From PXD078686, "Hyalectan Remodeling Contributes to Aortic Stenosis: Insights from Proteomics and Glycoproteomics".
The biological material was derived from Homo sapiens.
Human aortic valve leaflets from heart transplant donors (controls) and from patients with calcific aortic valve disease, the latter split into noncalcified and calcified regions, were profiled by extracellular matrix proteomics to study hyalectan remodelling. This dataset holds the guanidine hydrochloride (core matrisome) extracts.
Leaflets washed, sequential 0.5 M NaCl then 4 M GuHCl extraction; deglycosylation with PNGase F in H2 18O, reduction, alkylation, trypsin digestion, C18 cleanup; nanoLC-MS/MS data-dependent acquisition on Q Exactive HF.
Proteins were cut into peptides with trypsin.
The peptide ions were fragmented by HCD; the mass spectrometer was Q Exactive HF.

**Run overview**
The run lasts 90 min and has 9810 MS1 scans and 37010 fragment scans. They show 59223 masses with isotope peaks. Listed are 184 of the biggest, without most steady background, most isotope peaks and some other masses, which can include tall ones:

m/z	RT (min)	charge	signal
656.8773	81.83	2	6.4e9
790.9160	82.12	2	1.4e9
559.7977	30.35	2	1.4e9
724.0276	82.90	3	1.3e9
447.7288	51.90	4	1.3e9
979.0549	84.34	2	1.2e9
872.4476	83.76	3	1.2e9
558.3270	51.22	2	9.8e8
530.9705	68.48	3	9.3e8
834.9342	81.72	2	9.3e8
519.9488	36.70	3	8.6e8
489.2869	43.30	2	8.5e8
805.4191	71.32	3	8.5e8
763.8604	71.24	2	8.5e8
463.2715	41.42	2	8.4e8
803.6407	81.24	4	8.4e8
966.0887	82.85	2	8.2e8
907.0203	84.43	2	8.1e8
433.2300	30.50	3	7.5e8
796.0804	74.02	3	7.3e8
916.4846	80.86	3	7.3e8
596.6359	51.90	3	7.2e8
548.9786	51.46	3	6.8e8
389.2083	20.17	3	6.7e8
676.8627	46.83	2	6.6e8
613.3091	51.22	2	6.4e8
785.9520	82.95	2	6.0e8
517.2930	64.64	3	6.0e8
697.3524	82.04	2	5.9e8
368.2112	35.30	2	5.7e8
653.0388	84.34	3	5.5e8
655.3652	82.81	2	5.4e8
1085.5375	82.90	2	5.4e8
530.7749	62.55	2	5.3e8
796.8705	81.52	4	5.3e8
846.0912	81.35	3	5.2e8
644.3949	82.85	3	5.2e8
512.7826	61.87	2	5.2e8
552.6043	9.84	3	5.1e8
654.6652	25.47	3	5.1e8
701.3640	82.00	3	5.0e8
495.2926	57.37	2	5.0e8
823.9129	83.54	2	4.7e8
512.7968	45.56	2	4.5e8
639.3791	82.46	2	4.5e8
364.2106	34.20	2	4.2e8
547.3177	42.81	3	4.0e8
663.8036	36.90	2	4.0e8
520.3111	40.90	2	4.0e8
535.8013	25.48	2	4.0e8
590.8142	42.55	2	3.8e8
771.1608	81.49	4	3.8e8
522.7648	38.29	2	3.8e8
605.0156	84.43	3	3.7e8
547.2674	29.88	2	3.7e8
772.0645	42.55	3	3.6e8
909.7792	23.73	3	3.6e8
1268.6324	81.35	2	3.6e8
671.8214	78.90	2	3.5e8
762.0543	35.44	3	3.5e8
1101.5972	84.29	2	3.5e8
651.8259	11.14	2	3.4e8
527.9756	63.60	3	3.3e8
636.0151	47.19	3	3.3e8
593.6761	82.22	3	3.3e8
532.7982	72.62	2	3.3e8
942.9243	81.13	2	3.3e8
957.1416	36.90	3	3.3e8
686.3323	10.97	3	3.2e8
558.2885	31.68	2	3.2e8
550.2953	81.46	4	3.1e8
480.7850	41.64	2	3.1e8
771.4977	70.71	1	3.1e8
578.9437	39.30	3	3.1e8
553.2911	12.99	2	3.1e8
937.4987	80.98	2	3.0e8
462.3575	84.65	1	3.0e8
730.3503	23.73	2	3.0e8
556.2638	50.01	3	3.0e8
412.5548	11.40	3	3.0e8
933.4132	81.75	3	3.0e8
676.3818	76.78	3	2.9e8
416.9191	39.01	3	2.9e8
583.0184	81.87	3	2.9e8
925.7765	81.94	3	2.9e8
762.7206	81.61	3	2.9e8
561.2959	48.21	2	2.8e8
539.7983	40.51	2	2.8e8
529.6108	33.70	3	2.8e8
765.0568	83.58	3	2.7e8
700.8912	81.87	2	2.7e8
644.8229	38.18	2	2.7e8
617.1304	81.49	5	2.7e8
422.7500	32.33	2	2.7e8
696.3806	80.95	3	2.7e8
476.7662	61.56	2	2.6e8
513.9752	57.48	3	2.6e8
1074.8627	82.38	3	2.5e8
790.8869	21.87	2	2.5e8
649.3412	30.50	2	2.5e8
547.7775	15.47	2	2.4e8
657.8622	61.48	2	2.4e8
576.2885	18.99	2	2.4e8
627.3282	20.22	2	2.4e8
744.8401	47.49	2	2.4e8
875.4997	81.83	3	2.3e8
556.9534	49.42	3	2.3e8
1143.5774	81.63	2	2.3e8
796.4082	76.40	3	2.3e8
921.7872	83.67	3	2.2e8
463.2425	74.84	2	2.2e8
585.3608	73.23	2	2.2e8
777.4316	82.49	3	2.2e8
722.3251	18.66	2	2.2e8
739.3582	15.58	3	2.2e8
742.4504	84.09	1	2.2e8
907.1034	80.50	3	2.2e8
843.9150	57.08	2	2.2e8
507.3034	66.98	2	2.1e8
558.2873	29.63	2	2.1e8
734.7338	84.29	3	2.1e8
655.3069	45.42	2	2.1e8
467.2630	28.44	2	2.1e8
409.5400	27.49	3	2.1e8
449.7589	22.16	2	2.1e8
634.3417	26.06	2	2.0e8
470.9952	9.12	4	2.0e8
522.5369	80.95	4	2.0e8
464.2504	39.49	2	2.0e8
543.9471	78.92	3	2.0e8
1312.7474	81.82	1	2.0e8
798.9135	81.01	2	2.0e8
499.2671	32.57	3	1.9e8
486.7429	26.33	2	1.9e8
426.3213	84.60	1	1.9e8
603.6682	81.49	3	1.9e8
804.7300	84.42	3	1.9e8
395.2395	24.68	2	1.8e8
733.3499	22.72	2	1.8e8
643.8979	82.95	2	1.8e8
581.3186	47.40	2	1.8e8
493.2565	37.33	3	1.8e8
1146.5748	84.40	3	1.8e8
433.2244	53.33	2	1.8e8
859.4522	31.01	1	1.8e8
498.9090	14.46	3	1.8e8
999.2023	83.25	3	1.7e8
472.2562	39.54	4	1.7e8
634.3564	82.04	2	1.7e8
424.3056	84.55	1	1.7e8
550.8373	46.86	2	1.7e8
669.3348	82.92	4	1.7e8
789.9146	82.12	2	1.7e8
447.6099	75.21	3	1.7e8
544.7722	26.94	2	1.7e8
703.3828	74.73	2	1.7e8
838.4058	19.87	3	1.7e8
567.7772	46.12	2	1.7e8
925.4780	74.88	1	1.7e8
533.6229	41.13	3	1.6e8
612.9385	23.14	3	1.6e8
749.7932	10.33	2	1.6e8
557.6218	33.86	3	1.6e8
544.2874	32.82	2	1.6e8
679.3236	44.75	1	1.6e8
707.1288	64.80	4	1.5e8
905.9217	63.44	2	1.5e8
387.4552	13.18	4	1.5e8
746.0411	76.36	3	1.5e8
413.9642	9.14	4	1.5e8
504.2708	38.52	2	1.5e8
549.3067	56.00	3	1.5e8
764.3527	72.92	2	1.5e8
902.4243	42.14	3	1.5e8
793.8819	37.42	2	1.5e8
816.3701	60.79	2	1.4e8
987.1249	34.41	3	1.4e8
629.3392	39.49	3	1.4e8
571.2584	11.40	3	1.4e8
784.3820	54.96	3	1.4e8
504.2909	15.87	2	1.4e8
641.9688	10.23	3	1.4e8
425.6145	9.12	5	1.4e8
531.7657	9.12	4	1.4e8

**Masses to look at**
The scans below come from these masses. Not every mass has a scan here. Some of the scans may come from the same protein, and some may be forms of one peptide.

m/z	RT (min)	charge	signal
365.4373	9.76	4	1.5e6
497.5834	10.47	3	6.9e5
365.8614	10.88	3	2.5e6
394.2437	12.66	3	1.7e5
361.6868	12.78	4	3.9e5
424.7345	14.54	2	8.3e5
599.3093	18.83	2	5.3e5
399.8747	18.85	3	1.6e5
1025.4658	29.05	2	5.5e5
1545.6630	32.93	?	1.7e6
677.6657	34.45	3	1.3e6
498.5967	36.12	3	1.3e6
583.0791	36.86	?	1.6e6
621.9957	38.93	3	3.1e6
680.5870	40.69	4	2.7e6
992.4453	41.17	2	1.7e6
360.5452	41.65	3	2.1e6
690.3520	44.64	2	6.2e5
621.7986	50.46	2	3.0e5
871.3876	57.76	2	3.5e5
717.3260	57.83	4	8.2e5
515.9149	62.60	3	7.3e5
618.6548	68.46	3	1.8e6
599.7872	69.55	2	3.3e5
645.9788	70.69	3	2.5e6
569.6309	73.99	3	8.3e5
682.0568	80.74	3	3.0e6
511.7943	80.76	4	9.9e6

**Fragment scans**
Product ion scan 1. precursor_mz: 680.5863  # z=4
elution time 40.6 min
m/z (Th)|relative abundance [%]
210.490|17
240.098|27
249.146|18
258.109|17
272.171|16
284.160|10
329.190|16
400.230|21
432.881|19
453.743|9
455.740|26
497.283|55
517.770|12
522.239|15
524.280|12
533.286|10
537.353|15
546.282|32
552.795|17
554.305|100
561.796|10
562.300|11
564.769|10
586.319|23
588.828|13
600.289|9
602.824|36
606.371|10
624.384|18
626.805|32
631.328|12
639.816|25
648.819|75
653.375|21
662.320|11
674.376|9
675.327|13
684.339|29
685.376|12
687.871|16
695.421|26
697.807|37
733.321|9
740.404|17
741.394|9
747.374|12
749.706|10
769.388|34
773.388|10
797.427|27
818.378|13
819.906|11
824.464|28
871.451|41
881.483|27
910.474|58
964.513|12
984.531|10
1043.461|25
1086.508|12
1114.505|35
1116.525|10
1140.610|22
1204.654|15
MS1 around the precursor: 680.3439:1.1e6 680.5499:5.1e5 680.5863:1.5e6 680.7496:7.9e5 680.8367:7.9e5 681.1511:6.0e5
Peptide candidates: unknown

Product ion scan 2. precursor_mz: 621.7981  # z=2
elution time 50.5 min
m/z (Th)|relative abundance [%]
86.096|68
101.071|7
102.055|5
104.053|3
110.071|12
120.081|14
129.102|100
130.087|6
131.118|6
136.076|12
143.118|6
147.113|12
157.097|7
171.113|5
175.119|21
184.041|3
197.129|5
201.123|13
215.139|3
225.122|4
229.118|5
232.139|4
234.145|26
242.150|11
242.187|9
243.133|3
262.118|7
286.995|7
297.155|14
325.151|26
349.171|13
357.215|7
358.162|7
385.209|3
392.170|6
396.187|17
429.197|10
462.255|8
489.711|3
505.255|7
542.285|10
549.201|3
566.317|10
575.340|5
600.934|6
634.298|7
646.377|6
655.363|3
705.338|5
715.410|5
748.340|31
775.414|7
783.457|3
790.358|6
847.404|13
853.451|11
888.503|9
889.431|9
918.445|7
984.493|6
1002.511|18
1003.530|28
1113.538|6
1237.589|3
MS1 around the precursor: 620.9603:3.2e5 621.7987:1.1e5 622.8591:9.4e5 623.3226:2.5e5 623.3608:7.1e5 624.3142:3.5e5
Peptide candidates:
1. (-17.03)-QNVAVNELC(+57.02)GR (confidence 99%)
Labelled peaks: [(86.096, "imm L/I"), (101.071, "imm Q"), (102.055, "imm E"), (175.119, "y1"), (232.139, "y2"), (297.155, "a3"), (325.151, "b3"), (392.170, "y3"), (396.187, "b4"), (505.255, "y4"), (634.298, "y5"), (748.340, "y6"), (847.404, "y7"), (918.445, "y8"), (1113.538, "y10-H2O")]

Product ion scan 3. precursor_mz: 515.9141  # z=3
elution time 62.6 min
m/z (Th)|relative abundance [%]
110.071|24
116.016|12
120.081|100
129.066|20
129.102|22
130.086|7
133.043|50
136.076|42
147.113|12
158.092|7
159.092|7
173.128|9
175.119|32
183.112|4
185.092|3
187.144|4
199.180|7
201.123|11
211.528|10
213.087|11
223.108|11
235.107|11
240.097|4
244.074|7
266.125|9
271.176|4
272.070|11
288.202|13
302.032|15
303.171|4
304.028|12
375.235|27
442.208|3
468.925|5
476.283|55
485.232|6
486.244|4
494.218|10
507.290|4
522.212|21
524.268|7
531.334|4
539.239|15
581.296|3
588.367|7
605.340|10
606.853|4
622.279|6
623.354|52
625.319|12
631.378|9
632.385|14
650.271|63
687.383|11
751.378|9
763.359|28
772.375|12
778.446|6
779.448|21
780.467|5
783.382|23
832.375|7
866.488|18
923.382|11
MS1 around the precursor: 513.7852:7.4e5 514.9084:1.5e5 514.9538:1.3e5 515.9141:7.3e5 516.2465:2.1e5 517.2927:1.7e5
Peptide candidates:
1. (-17.03)-QC(+57.02)IHQLC(+57.02)FTSLR (confidence 99%)
Labelled peaks: [(110.071, "imm H"), (120.081, "imm F"), (133.043, "imm C(cam)"), (158.092, "y1-NH3"), (173.128, "internal-SL-CO"), (175.119, "y1"), (183.112, "internal-SL-H2O"), (201.123, "internal-SL"), (244.074, "a2"), (266.125, "internal-HQ"), (271.176, "y2-NH3"), (272.070, "b2"), (288.202, "y2"), (303.171, "y5-H2O²⁺"), (375.235, "y3"), (476.283, "y4"), (494.218, "a4"), (522.212, "b4"), (539.239, "internal-C(+57.02)IHQ"), (581.296, "y9²⁺"), (605.340, "y5-H2O"), (622.279, "a5"), (623.354, "y5"), (650.271, "b5"), (763.359, "b6"), (783.382, "y6"), (923.382, "b7")]

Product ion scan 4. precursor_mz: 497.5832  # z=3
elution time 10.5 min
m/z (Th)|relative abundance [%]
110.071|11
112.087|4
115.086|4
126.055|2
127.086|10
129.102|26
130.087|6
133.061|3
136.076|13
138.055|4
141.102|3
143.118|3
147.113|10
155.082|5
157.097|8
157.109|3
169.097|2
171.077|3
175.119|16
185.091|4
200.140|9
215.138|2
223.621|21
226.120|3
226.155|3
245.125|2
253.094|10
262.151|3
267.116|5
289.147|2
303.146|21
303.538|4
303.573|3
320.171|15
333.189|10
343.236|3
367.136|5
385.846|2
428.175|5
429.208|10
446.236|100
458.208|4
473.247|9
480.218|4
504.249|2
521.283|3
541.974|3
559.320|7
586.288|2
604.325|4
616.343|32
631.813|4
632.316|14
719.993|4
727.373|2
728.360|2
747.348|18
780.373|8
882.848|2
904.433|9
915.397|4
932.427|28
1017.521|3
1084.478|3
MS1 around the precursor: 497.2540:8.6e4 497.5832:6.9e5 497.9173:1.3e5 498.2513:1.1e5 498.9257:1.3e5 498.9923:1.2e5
Peptide candidates:
1. YRPSQDQGLP(+15.99)ASR (confidence 90%)
Labelled peaks: [(112.087, "imm R-NH3"), (136.076, "imm Y"), (157.097, "internal-PS-CO"), (157.109, "y1-H2O"), (175.119, "y1"), (185.091, "internal-PS"), (223.621, "y4²⁺"), (245.125, "y2-NH3"), (262.151, "y2"), (303.146, "b2-NH3"), (320.171, "b2"), (333.189, "y3"), (428.175, "internal-PSQD"), (429.208, "y4-NH3"), (446.236, "y4"), (559.320, "y5"), (586.288, "y11²⁺"), (616.343, "y6"), (632.316, "b5"), (727.373, "y7-NH3"), (747.348, "b6"), (904.433, "a8"), (915.397, "b8-NH3"), (932.427, "b8")]

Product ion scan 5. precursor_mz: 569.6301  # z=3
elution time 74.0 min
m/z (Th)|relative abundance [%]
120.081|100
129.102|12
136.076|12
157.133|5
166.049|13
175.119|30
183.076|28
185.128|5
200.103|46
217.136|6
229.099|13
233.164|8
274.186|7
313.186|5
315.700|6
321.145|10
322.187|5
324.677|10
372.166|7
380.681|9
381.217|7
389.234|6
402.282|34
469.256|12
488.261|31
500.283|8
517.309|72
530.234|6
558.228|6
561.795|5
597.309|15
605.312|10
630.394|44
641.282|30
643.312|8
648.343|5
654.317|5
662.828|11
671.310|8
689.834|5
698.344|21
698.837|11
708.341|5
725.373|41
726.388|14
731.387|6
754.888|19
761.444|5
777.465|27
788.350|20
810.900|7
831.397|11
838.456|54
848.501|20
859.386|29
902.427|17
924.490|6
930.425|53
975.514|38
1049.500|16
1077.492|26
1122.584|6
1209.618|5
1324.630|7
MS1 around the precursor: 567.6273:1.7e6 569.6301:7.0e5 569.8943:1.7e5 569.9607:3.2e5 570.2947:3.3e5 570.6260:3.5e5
Peptide candidates:
1. C(+39.99)LNNRFAAFIDKVR (confidence 70%)
2. other (confidence 30%)
Labelled peaks: [(120.081, "imm F"), (175.119, "y1"), (229.099, "a2"), (274.186, "y2"), (315.700, "y5²⁺"), (321.145, "b5²⁺"), (389.234, "y6²⁺"), (402.282, "y3"), (500.283, "y4-NH3"), (517.309, "y4"), (630.394, "y5"), (641.282, "b5"), (777.465, "y6"), (788.350, "b6"), (831.397, "a7"), (848.501, "y7"), (859.386, "b7"), (902.427, "a8"), (930.425, "b8"), (1049.500, "a9"), (1077.492, "b9")]

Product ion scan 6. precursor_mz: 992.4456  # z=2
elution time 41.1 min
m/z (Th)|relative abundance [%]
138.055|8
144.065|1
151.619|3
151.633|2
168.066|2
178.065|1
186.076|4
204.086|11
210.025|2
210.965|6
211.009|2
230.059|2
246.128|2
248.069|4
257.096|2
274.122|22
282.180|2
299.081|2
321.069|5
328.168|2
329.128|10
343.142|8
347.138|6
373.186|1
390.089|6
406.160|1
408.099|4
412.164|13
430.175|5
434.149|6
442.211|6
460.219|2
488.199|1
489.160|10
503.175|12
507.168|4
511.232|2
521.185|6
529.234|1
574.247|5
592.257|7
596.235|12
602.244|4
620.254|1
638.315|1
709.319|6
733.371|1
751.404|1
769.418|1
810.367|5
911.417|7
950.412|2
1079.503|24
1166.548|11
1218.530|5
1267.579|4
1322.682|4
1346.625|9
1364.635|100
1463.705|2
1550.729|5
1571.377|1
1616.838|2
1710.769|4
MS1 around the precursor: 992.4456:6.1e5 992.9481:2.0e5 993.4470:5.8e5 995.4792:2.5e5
Peptide candidates:
1. LC(+57.02)C(+57.02)SVPTSPATTIC(+57.02)SSDK (confidence 99%)
Labelled peaks: [(230.059, "internal-C(+57.02)S-H2O"), (246.128, "a2"), (248.069, "internal-C(+57.02)S"), (274.122, "b2"), (321.069, "internal-C(+57.02)C(+57.02)"), (329.128, "internal-C(+57.02)SV-H2O"), (347.138, "internal-C(+57.02)SV"), (390.089, "internal-C(+57.02)C(+57.02)S-H2O"), (406.160, "a3"), (408.099, "internal-C(+57.02)C(+57.02)S"), (434.149, "b3"), (503.175, "b4-H2O"), (507.168, "internal-C(+57.02)C(+57.02)SV"), (521.185, "b4"), (592.257, "a5"), (596.235, "y5"), (602.244, "b5-H2O"), (620.254, "b5"), (709.319, "y6"), (810.367, "y7"), (911.417, "y8"), (1079.503, "y10"), (1267.579, "y12"), (1346.625, "y13-H2O"), (1364.635, "y13"), (1463.705, "y14"), (1550.729, "y15"), (1710.769, "y16")]

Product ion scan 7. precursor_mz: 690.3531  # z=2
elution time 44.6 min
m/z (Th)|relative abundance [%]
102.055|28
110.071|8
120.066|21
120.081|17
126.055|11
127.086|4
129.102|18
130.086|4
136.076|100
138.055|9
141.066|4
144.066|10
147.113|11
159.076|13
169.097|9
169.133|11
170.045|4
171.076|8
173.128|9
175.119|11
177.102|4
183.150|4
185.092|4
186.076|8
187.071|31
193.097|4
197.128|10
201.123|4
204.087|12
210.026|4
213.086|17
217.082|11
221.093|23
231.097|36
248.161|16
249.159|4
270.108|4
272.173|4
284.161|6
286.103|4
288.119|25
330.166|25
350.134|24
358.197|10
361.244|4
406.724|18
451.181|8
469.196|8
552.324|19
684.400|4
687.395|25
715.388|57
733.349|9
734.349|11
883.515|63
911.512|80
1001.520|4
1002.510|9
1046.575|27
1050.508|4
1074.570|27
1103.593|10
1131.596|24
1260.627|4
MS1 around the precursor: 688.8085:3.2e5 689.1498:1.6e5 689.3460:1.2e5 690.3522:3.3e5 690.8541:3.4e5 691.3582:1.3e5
Peptide candidates:
1. RPALNYPVYGET (confidence 99%)
Labelled peaks: [(102.055, "y1-H2O"), (120.066, "y1"), (136.076, "imm Y"), (159.076, "internal-GE-CO"), (169.097, "internal-PA"), (169.133, "internal-PV-CO"), (187.071, "internal-GE"), (193.097, "internal-YG-CO"), (197.128, "internal-PV"), (221.093, "internal-YG"), (231.097, "y2-H2O"), (288.119, "y3-H2O"), (350.134, "internal-YGE"), (358.197, "b6²⁺"), (406.724, "b7²⁺"), (451.181, "y4-H2O"), (469.196, "y4"), (552.324, "b5"), (687.395, "a6"), (715.388, "b6"), (883.515, "a8"), (911.512, "b8"), (1046.575, "a9"), (1074.570, "b9"), (1103.593, "a10"), (1131.596, "b10"), (1260.627, "b11")]

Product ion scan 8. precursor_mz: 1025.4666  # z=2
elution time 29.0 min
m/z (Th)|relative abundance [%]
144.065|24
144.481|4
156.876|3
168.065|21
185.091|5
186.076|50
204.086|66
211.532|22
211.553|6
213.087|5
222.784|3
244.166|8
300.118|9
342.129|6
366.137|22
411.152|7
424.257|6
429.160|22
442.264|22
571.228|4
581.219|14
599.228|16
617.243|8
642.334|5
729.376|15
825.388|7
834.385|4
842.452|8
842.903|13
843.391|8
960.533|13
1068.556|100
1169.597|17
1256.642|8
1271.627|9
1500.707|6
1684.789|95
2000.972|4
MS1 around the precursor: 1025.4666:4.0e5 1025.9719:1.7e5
Peptide candidates:
1. SPDESTPELSAEPTPK, carrying O-linked sugar of composition HexNAc1Hex1 (+365.132 Da) at an undetermined site (confidence 90%)
Labelled peaks: [(144.065, "oxonium HexNAc fragment"), (168.065, "oxonium HexNAc-2H2O"), (185.091, "b2"), (186.076, "oxonium HexNAc-H2O"), (204.086, "oxonium HexNAc"), (213.087, "internal-PD"), (244.166, "y2"), (300.118, "b3"), (342.129, "internal-PDE"), (366.137, "oxonium HexHexNAc"), (411.152, "b4-H2O"), (424.257, "y4-H2O"), (429.160, "b4"), (442.264, "y4"), (599.228, "b6-H2O"), (617.243, "b6"), (642.334, "y6"), (729.376, "y7"), (842.452, "y8"), (842.903, "Y0²⁺"), (1068.556, "y10"), (1169.597, "y11"), (1256.642, "y12"), (1500.707, "y14"), (1684.789, "Y0")]

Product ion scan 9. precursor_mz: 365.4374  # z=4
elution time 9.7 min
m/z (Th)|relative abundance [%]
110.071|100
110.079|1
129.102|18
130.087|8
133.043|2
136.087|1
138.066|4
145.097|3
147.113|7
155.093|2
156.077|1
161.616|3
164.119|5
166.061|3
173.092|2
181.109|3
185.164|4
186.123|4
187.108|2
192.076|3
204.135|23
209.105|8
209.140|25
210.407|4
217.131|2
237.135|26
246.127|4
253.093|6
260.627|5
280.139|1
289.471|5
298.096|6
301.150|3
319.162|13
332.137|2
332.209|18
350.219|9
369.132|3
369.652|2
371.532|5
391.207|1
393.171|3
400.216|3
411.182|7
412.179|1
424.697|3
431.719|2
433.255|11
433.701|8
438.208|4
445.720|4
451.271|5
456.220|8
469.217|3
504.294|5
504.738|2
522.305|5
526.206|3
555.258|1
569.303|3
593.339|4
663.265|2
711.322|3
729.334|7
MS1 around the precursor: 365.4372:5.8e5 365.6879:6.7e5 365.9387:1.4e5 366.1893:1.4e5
Peptide candidates:
1. HVLTAAHC(+57.02)IHDGK (confidence 99%)
Labelled peaks: [(110.071, "imm H"), (129.102, "y1-H2O"), (130.087, "y1-NH3"), (133.043, "imm C(cam)"), (145.097, "internal-TA-CO"), (147.113, "y1"), (173.092, "internal-TA"), (181.109, "internal-AH-CO"), (186.123, "y2-H2O"), (187.108, "y2-NH3"), (204.135, "y2"), (209.105, "internal-AH"), (209.140, "a2"), (217.131, "b4-H2O²⁺"), (237.135, "b2"), (253.093, "internal-HD"), (280.139, "internal-AAH"), (289.471, "y7³⁺"), (298.096, "internal-HC(+57.02)"), (301.150, "y3-H2O"), (319.162, "y3"), (332.209, "b3-H2O"), (350.219, "b3"), (369.132, "internal-AHC(+57.02)"), (411.182, "internal-HC(+57.02)I"), (424.697, "y7-H2O²⁺"), (433.255, "b4-H2O"), (433.701, "y7²⁺"), (438.208, "b12³⁺"), (445.720, "b8²⁺"), (451.271, "b4"), (456.220, "y4"), (469.217, "y8²⁺"), (504.294, "b5-H2O"), (504.738, "y9²⁺"), (522.305, "b5"), (526.206, "internal-C(+57.02)IHD"), (555.258, "y10²⁺"), (569.303, "y5"), (593.339, "b6"), (711.322, "y6-H2O"), (729.334, "y6")]

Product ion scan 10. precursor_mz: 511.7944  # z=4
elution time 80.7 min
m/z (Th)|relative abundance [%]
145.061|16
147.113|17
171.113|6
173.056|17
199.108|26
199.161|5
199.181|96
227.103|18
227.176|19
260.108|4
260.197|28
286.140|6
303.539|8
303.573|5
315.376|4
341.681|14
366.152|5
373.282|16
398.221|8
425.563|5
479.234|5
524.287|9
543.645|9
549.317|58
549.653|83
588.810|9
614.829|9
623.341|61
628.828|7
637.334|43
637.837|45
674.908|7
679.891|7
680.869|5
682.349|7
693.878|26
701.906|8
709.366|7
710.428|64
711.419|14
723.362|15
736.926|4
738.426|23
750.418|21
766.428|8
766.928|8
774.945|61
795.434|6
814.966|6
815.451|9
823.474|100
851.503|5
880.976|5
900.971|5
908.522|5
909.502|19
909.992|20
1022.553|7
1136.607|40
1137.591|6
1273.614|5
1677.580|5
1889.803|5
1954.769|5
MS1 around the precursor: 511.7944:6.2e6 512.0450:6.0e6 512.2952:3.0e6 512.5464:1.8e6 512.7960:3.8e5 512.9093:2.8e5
Peptide candidates:
1. ILGDPEALRDLLNNHILK (confidence 99%)
Labelled peaks: [(145.061, "internal-GD-CO"), (147.113, "y1"), (171.113, "internal-LG"), (173.056, "internal-GD"), (199.108, "internal-PE-CO"), (199.181, "a2"), (227.103, "internal-PE"), (227.176, "b2"), (260.197, "y2"), (286.140, "internal-LGD"), (366.152, "internal-NNH"), (373.282, "y3"), (479.234, "internal-LNNH"), (549.317, "y14³⁺"), (549.653, "y14³⁺ iso1"), (674.908, "y11²⁺"), (682.349, "internal-PEALRD"), (701.906, "y12-NH3²⁺"), (710.428, "y12²⁺"), (738.426, "y6"), (766.428, "y13-NH3²⁺"), (766.928, "y13-NH3²⁺ iso1"), (774.945, "y13²⁺"), (814.966, "y14-NH3²⁺"), (823.474, "y14²⁺"), (851.503, "y7"), (909.502, "y16²⁺")]

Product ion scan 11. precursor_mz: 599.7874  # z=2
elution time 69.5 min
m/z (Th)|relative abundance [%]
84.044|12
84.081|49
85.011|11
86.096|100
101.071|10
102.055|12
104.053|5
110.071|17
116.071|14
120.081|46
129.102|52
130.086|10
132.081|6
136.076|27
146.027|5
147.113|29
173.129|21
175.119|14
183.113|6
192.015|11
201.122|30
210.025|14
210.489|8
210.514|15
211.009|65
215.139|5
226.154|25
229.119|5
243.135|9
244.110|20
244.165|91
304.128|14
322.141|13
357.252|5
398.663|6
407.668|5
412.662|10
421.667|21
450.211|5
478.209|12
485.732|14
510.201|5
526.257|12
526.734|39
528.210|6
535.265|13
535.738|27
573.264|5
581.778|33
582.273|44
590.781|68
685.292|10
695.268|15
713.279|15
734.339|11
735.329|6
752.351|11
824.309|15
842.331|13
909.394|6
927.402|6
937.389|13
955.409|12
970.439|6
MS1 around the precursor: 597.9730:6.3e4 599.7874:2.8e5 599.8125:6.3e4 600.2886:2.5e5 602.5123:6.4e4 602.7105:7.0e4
Peptide candidates:
1. EVAFDLEIPK plus a calcium ion in place of two protons (+37.947 Da), site not determined (confidence 90%)
Labelled peaks: [(84.044, "imm E-H2O"), (84.081, "imm K-NH3"), (86.096, "imm L/I"), (102.055, "a1"), (120.081, "imm F"), (129.102, "y1-H2O"), (130.086, "y1-NH3"), (147.113, "y1"), (201.122, "a2"), (215.139, "internal-LE-CO"), (226.154, "y2-H2O"), (229.119, "b2"), (243.135, "internal-LE"), (244.165, "y2"), (357.252, "y3"), (450.211, "y7²⁺"), (485.732, "y8²⁺"), (526.257, "y9-H2O²⁺"), (535.265, "y9²⁺"), (590.781, "precursor-H2O²⁺"), (695.268, "b6-H2O"), (713.279, "b6"), (734.339, "y6-H2O"), (735.329, "y6-NH3"), (752.351, "y6"), (824.309, "b7-H2O"), (842.331, "b7"), (937.389, "b8-H2O"), (955.409, "b8")]

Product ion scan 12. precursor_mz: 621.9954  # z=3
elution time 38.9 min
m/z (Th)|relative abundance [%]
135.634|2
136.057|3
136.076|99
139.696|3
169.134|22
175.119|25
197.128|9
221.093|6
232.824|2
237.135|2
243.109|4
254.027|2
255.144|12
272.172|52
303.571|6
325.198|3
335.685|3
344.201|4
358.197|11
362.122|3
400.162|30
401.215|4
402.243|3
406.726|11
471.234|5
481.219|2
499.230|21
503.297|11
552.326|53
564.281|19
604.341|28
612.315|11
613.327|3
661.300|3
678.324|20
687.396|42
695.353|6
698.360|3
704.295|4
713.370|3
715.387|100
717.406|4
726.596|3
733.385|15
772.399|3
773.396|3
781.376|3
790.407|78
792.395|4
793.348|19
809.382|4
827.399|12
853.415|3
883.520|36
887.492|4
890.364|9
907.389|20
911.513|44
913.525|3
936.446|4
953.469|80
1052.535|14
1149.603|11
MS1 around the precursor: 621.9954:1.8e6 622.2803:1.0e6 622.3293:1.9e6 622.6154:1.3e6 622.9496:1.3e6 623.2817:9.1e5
Against scan 7, this peptide measures about 484.27 Da heavier. The peaks in common include scan 7's b5, b6, b6²⁺, b7²⁺ and b8. Shifted by that mass: that scan's y1 to 604.341 (y5 here), y4 to 953.469 (y8 here).
Peptide candidates:
1. RPALNYPVYGETTQVR (confidence 99%)
Labelled peaks: [(136.076, "imm Y"), (169.134, "internal-PV-CO"), (175.119, "y1"), (197.128, "internal-PV"), (221.093, "internal-YG"), (237.135, "b2-NH3"), (325.198, "b3"), (358.197, "b6²⁺"), (402.243, "y3"), (406.726, "b7²⁺"), (503.297, "y4"), (552.326, "b5"), (604.341, "y5"), (687.396, "a6"), (698.360, "b6-NH3"), (715.387, "b6"), (733.385, "y6"), (772.399, "y7-H2O"), (790.407, "y7"), (883.520, "a8"), (911.513, "b8"), (936.446, "y8-NH3"), (953.469, "y8"), (1052.535, "y9"), (1149.603, "y10")]

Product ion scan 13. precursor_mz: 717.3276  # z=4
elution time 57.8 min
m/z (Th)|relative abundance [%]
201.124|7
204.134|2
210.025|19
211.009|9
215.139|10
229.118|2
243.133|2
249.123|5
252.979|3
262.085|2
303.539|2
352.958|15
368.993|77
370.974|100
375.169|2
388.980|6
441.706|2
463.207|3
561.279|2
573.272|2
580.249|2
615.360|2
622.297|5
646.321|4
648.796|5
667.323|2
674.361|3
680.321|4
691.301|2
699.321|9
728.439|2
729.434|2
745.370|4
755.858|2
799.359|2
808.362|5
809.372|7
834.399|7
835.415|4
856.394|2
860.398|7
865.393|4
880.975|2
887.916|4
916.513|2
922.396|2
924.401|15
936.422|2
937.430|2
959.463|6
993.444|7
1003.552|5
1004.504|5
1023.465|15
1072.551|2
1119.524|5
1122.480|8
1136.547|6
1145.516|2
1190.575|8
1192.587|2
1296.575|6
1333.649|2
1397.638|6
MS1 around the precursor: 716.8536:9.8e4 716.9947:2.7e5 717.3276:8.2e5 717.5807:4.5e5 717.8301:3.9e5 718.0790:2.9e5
Peptide candidates:
1. ADVQAHGEGQEFSITC(+57.02)LVDEEEM(+15.99)KK (confidence 99%)
Labelled peaks: [(375.169, "internal-ITC(+57.02)"), (622.297, "b6"), (648.796, "y10²⁺"), (667.323, "y11-CH4SO²⁺"), (680.321, "y5"), (699.321, "y11²⁺"), (745.370, "y6-CH4SO"), (755.858, "y12²⁺"), (808.362, "b8"), (809.372, "y6"), (860.398, "y7-CH4SO"), (865.393, "b9"), (924.401, "y7"), (937.430, "y15²⁺"), (993.444, "b10"), (1023.465, "y8"), (1072.551, "y9-CH4SO"), (1119.524, "y9-NH3"), (1122.480, "b11"), (1136.547, "y9"), (1296.575, "y10"), (1397.638, "y11")]

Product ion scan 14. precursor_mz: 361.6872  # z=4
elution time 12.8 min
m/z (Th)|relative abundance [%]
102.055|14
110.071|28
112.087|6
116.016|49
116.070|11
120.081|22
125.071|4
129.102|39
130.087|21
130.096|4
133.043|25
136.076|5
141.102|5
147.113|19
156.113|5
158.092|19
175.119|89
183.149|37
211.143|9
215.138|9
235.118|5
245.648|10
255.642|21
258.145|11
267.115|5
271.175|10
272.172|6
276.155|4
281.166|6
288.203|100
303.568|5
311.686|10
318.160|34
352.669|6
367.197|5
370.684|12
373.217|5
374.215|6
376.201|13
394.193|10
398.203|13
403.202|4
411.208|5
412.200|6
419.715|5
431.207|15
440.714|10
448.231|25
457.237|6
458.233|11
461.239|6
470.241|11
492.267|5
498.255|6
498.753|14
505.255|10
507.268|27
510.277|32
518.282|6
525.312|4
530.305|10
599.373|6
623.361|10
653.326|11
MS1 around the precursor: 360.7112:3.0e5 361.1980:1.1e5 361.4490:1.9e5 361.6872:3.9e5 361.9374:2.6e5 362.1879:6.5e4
Peptide candidates: none found

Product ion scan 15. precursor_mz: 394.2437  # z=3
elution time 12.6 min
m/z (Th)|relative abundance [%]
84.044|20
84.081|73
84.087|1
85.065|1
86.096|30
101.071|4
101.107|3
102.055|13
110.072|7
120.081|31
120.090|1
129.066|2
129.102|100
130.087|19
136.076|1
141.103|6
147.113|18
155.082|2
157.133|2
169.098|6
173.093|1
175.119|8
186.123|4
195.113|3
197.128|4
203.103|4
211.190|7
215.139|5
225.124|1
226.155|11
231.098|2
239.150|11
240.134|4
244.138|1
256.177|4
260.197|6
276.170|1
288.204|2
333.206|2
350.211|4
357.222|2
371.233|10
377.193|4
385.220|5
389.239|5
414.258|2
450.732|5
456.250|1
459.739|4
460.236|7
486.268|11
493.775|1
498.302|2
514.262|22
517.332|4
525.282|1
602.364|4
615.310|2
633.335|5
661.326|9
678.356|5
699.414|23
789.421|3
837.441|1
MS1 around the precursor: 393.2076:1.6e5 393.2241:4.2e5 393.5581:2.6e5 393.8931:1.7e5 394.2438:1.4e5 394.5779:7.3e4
Peptide candidates:
1. GKAPKPGGLSLR (confidence 99%)
Labelled peaks: [(84.081, "imm K-NH3"), (86.096, "imm L/I"), (101.107, "imm K"), (120.081, "b3-H2O²⁺"), (169.098, "b2-NH3"), (175.119, "y1"), (186.123, "b2"), (239.150, "b3-H2O"), (240.134, "b3-NH3"), (288.204, "y2"), (350.211, "y7²⁺"), (357.222, "y3-H2O"), (414.258, "y8²⁺"), (498.302, "y10²⁺"), (602.364, "y6"), (699.414, "y7")]
Another precursor seems to contribute: VREEFKELK/3 at m/z 393.22, with y1 147.113, b2 256.177, y2 260.197, b3 385.220, y3 389.239, b4 514.262, y4 517.332, b5 661.326, b6 789.421

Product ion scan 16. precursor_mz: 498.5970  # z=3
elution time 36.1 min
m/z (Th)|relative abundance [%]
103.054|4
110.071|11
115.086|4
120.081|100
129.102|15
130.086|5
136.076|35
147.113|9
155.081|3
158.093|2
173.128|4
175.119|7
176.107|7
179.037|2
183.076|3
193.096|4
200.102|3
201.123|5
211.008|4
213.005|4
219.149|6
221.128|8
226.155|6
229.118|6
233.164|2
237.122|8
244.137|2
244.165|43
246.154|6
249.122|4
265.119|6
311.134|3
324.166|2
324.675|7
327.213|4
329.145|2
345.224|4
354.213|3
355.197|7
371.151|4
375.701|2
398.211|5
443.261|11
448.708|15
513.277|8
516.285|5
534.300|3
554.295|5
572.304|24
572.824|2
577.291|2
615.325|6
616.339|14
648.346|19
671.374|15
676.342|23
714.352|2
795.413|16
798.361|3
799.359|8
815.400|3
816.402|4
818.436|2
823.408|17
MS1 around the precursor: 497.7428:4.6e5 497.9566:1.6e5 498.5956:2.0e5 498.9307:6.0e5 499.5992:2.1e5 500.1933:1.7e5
Peptide candidates:
1. GLRQ(+0.98)GYFVEAQPK (confidence 95%)
Labelled peaks: [(120.081, "imm F"), (129.102, "y1-H2O"), (130.086, "y1-NH3"), (136.076, "imm Y"), (147.113, "y1"), (200.102, "internal-AQ"), (201.123, "internal-VE-CO"), (226.155, "y2-H2O"), (229.118, "internal-VE"), (244.165, "y2"), (311.134, "internal-EAQ-H2O"), (327.213, "b3"), (329.145, "internal-EAQ"), (354.213, "y3-H2O"), (355.197, "y3-NH3"), (443.261, "y4"), (513.277, "b5"), (554.295, "y5-H2O"), (572.304, "y5"), (648.346, "a6"), (671.374, "y6"), (676.342, "b6"), (795.413, "a7"), (818.436, "y7"), (823.408, "b7")]

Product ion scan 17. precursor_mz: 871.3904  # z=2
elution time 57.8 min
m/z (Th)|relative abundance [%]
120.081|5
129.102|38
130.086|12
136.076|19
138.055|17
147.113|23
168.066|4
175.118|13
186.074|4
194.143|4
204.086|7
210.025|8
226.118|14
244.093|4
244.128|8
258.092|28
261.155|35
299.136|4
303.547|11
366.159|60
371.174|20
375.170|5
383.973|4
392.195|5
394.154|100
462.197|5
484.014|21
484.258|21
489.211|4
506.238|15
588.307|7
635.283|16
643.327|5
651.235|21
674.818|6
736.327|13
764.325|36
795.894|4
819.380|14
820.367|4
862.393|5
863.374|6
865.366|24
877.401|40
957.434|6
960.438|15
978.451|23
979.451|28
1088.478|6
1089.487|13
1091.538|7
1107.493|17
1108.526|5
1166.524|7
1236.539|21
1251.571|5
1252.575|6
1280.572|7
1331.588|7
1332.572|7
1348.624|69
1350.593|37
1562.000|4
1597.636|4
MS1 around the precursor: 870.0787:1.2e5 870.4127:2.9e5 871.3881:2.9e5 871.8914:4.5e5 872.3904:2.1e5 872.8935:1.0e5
Peptide candidates:
1. C(+39.99)IHPC(+57.02)IITEENMNK (confidence 70%)
2. other (confidence 30%)
Labelled peaks: [(129.102, "y1-H2O"), (130.086, "y1-NH3"), (147.113, "y1"), (244.093, "internal-EN"), (244.128, "y2-NH3"), (258.092, "internal-PC(+57.02)"), (261.155, "y2"), (366.159, "a3"), (371.174, "internal-PC(+57.02)I"), (375.170, "y3-NH3"), (392.195, "y3"), (394.154, "b3"), (484.258, "internal-PC(+57.02)II"), (489.211, "y4-NH3"), (506.238, "y4"), (635.283, "y5"), (651.235, "b5"), (674.818, "y11²⁺"), (736.327, "a6"), (764.325, "b6"), (862.393, "precursor-H2O²⁺"), (865.366, "y7"), (877.401, "b7"), (960.438, "b8-H2O"), (978.451, "b8"), (979.451, "b8 iso1"), (1089.487, "b9-H2O"), (1091.538, "y9"), (1107.493, "b9"), (1236.539, "b10"), (1251.571, "y10"), (1252.575, "y10 iso1"), (1331.588, "y11-NH3"), (1332.572, "b11-H2O"), (1348.624, "y11"), (1350.593, "b11")]

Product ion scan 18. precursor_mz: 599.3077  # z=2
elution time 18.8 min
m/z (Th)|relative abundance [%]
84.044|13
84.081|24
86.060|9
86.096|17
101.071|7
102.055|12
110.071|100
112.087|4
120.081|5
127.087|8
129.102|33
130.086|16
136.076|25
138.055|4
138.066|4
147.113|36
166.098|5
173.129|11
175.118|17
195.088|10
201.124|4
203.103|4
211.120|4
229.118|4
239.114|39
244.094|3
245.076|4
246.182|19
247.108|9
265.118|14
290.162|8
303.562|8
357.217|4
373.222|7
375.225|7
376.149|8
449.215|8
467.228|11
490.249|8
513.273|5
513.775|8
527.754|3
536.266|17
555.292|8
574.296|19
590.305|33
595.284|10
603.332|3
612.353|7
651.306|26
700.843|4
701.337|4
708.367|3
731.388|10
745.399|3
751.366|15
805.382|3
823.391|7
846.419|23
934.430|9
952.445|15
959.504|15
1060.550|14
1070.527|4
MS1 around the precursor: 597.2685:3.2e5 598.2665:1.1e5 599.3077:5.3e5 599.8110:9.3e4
Peptide candidates:
1. HTLN(+0.98)QIDEVK (confidence 99%)
Labelled peaks: [(84.044, "imm E-H2O"), (84.081, "imm K-NH3"), (86.096, "imm L/I"), (101.071, "imm Q"), (102.055, "imm E"), (110.071, "imm H"), (129.102, "y1-H2O"), (130.086, "y1-NH3"), (147.113, "y1"), (201.124, "internal-LN(+0.98)-CO"), (211.120, "a2"), (229.118, "internal-LN(+0.98)"), (239.114, "b2"), (244.094, "internal-N(+0.98)Q"), (245.076, "internal-DE"), (246.182, "y2"), (357.217, "y3-H2O"), (375.225, "y3"), (449.215, "b4-H2O"), (467.228, "b4"), (490.249, "y4"), (590.305, "precursor-H2O²⁺"), (595.284, "b5"), (603.332, "y5"), (708.367, "b6"), (731.388, "y6"), (805.382, "b7-H2O"), (823.391, "b7"), (846.419, "y7"), (934.430, "b8-H2O"), (952.445, "b8"), (959.504, "y8"), (1060.550, "y9")]

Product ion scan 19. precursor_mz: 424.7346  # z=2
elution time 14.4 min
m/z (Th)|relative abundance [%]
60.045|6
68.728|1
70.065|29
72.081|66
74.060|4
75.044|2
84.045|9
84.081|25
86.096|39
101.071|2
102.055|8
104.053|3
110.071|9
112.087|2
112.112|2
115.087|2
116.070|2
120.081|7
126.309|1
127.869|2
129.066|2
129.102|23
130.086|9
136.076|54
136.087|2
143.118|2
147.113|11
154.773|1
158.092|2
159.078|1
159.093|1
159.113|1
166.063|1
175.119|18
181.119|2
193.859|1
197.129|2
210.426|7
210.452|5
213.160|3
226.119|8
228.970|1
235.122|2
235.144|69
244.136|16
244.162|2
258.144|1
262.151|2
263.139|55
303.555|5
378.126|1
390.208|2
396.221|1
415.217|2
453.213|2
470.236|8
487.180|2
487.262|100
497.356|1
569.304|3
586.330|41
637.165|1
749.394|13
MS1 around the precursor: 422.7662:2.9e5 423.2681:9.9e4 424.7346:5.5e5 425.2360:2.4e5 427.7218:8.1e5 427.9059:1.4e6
Peptide candidates:
1. VYVPQSR (confidence 99%)
Labelled peaks: [(60.045, "imm S"), (70.065, "imm P"), (72.081, "imm V"), (84.045, "imm Q-NH3"), (101.071, "imm Q"), (112.087, "imm R-NH3"), (136.076, "imm Y"), (158.092, "y1-NH3"), (175.119, "y1"), (197.129, "internal-VP"), (226.119, "internal-PQ"), (235.144, "a2"), (244.136, "y4²⁺"), (262.151, "y2"), (263.139, "b2"), (390.208, "y3"), (470.236, "y4-NH3"), (487.262, "y4"), (569.304, "b5-H2O"), (586.330, "y5"), (749.394, "y6")]

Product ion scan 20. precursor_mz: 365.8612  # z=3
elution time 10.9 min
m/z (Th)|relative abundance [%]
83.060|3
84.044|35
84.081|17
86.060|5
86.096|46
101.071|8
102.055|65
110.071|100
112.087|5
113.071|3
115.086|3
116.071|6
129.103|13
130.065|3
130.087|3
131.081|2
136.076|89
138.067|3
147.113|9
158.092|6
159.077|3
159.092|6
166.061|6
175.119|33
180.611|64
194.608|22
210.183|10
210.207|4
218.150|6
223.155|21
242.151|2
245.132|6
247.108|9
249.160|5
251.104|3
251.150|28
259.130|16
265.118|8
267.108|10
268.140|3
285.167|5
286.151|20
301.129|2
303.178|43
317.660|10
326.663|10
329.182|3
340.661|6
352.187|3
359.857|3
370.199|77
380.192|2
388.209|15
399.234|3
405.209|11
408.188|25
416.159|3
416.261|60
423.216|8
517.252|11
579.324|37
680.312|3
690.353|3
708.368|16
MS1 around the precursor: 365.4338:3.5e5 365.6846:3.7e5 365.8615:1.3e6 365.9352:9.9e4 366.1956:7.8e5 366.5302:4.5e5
Peptide candidates:
1. TGKTEPSFTK (confidence 90%)
Labelled peaks: [(84.044, "imm E-H2O"), (84.081, "imm K-NH3"), (102.055, "imm E"), (116.071, "y2-NH3²⁺"), (129.103, "y1-H2O"), (130.087, "y1-NH3"), (131.081, "a2"), (147.113, "y1"), (159.077, "b2"), (259.130, "b5²⁺"), (359.857, "precursor-H2O³⁺"), (405.209, "y7²⁺"), (517.252, "b5"), (579.324, "y5"), (690.353, "y6-H2O"), (708.368, "y6")]

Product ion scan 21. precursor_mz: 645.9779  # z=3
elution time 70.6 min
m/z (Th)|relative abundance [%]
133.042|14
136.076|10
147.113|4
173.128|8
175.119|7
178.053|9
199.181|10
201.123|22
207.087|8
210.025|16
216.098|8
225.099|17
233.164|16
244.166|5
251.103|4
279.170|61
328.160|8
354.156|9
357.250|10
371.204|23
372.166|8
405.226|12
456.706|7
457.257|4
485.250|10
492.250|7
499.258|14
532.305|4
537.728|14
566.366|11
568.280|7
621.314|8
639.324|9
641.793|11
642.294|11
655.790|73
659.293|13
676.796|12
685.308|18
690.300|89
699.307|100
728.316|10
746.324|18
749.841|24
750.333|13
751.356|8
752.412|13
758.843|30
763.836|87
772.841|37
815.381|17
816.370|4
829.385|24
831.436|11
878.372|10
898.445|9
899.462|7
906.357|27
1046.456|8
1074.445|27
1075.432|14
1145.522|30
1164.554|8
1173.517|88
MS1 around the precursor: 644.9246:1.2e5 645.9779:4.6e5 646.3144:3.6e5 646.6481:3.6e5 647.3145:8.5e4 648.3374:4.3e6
Peptide candidates:
1. RVDQC(+57.02)SC(+57.02)PAVHSFIFI (confidence 99%)
Labelled peaks: [(133.042, "imm C(cam)"), (207.087, "internal-HS-H2O"), (225.099, "internal-HS"), (279.170, "y2"), (354.156, "internal-HSF-H2O"), (371.204, "b3"), (372.166, "internal-HSF"), (405.226, "internal-PAVH"), (485.250, "internal-HSFI"), (499.258, "b4"), (537.728, "b9²⁺"), (639.324, "y11²⁺"), (655.790, "b11²⁺"), (659.293, "b5"), (690.300, "b12-H2O²⁺"), (699.307, "b12²⁺"), (728.316, "b6-H2O"), (746.324, "b6"), (763.836, "b13-H2O²⁺"), (772.841, "b13²⁺"), (829.385, "b14²⁺"), (906.357, "b7"), (1046.456, "a9"), (1074.445, "b9"), (1145.522, "a10"), (1173.517, "b10")]

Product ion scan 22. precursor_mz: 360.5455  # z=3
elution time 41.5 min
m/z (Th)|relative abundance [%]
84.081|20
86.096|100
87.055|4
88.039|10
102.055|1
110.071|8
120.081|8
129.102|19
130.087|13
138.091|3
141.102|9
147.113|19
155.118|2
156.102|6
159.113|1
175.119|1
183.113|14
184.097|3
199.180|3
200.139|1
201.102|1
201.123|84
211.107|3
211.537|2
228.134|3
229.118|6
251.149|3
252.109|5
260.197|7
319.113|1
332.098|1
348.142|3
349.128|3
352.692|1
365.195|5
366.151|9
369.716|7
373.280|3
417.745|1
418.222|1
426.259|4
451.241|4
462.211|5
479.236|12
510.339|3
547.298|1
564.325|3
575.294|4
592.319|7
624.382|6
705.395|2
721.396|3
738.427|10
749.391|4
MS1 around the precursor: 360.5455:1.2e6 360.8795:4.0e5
Relative to scan 10, this peptide measures about 964.53 Da lighter. Shared peaks include scan 10's y1, y2, y3 and y6.
Peptide candidates:
1. DLLNNHILK (confidence 99%)
Labelled peaks: [(84.081, "imm K-NH3"), (86.096, "imm L/I"), (87.055, "imm N"), (88.039, "a1"), (110.071, "imm H"), (129.102, "y1-H2O"), (130.087, "y1-NH3"), (147.113, "y1"), (200.139, "internal-LN-CO"), (201.123, "a2"), (211.107, "b2-H2O"), (228.134, "internal-LN"), (229.118, "b2"), (251.149, "internal-HI"), (252.109, "internal-NH"), (260.197, "y2"), (365.195, "internal-NHI"), (366.151, "internal-NNH"), (369.716, "y6²⁺"), (373.280, "y3"), (417.745, "y7-NH3²⁺"), (426.259, "y7²⁺"), (479.236, "internal-LNNH"), (510.339, "y4"), (624.382, "y5"), (721.396, "y6-NH3"), (738.427, "y6")]

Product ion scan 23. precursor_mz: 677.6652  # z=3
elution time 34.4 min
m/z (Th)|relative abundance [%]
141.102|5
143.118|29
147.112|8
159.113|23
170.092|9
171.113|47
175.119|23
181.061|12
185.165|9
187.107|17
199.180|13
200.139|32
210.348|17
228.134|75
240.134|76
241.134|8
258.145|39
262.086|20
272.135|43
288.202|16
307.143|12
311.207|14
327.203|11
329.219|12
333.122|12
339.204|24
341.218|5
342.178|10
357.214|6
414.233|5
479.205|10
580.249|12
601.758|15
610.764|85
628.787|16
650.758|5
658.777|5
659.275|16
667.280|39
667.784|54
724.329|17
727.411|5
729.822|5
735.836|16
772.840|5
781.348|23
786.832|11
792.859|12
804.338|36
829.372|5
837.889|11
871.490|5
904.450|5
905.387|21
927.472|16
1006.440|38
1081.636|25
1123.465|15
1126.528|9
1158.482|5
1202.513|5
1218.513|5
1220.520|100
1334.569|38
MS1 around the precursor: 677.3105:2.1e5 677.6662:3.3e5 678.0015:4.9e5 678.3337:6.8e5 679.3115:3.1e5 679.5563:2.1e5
Peptide candidates:
1. VASVININPN(+0.98)TTHSTGSC(+57.02)R as its M+2 isotope (confidence 85%)
2. other (confidence 15%)
Labelled peaks: [(143.118, "a2"), (171.113, "b2"), (175.119, "y1"), (240.134, "b3-H2O"), (258.145, "b3"), (327.203, "internal-VIN"), (329.219, "a4"), (339.204, "b4-H2O"), (341.218, "internal-INI"), (342.178, "internal-NIN"), (357.214, "b4"), (414.233, "internal-SVIN"), (479.205, "y4"), (580.249, "y5"), (667.280, "y6"), (804.338, "y7"), (905.387, "y8"), (1006.440, "y9"), (1218.513, "y11")]

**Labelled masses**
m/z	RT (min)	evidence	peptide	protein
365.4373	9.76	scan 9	HVLTAAHC(+57.02)IHDGK	PRSS23
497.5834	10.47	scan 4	YRPSQDQGLP(+15.99)ASR	C1QTNF1
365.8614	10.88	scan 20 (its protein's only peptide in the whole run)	TGKTEPSFTK	DNAJC16 (rests on one peptide)
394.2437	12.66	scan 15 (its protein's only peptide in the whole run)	GKAPKPGGLSLR	CHST14 (rests on one peptide)
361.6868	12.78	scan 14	not assigned	-
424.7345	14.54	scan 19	VYVPQSR	CFHR3 (or a close relative)
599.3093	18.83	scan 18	HTLN(+0.98)QIDEVK	AHSG
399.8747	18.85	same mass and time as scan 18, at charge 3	HTLN(+0.98)QIDEVK	AHSG
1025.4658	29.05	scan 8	SPDESTPELSAEPTPK with O-linked sugar of composition HexNAc1Hex1 (+365.132 Da) (unlocalised)	PRG4
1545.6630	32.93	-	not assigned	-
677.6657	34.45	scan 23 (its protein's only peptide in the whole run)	VASVININPN(+0.98)TTHSTGSC(+57.02)R as its M+2 isotope	LAMP2 (rests on one peptide)
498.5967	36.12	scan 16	GLRQ(+0.98)GYFVEAQPK	APCS
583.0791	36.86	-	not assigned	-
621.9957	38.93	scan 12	RPALNYPVYGETTQVR	PRG4
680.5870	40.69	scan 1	not assigned	-
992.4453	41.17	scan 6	LC(+57.02)C(+57.02)SVPTSPATTIC(+57.02)SSDK	-
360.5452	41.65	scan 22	DLLNNHILK	TGFBI
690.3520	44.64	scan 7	RPALNYPVYGET	PRG4
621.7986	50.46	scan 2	(-17.03)-QNVAVNELC(+57.02)GR	ZYX
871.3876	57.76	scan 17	C(+39.99)IHPC(+57.02)IITEENMNK (uncertain)	CFHR3 (or a close relative), if the peptide is right
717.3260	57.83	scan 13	ADVQAHGEGQEFSITC(+57.02)LVDEEEM(+15.99)KK	ITIH1
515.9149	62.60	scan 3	(-17.03)-QC(+57.02)IHQLC(+57.02)FTSLR	MFAP5
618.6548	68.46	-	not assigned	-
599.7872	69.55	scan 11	EVAFDLEIPK and a calcium ion in place of two protons (+37.947 Da), position not fixed by the fragments	ITIH1
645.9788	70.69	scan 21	RVDQC(+57.02)SC(+57.02)PAVHSFIFI	SBSPON
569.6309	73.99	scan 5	C(+39.99)LNNRFAAFIDKVR (uncertain)	-
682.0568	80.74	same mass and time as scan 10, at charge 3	ILGDPEALRDLLNNHILK	TGFBI
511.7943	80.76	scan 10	ILGDPEALRDLLNNHILK	TGFBI

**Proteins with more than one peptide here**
- Scans 7, 8 and 12: 3 peptides of Proteoglycan 4 (PRG4, Q92954). These scans cover residues 872-887 and 1285-1300 of its 1404 residues.
- Scans 10 and 22: 2 peptides of Transforming growth factor-beta-induced protein ig-h3 (TGFBI, Q15582). These scans cover residues 296-313 of its 683 residues.
- Scans 11 and 13: 2 peptides of Inter-alpha-trypsin inhibitor heavy chain H1 (ITIH1, P19827). These scans cover residues 84-93 and 525-549 of its 911 residues.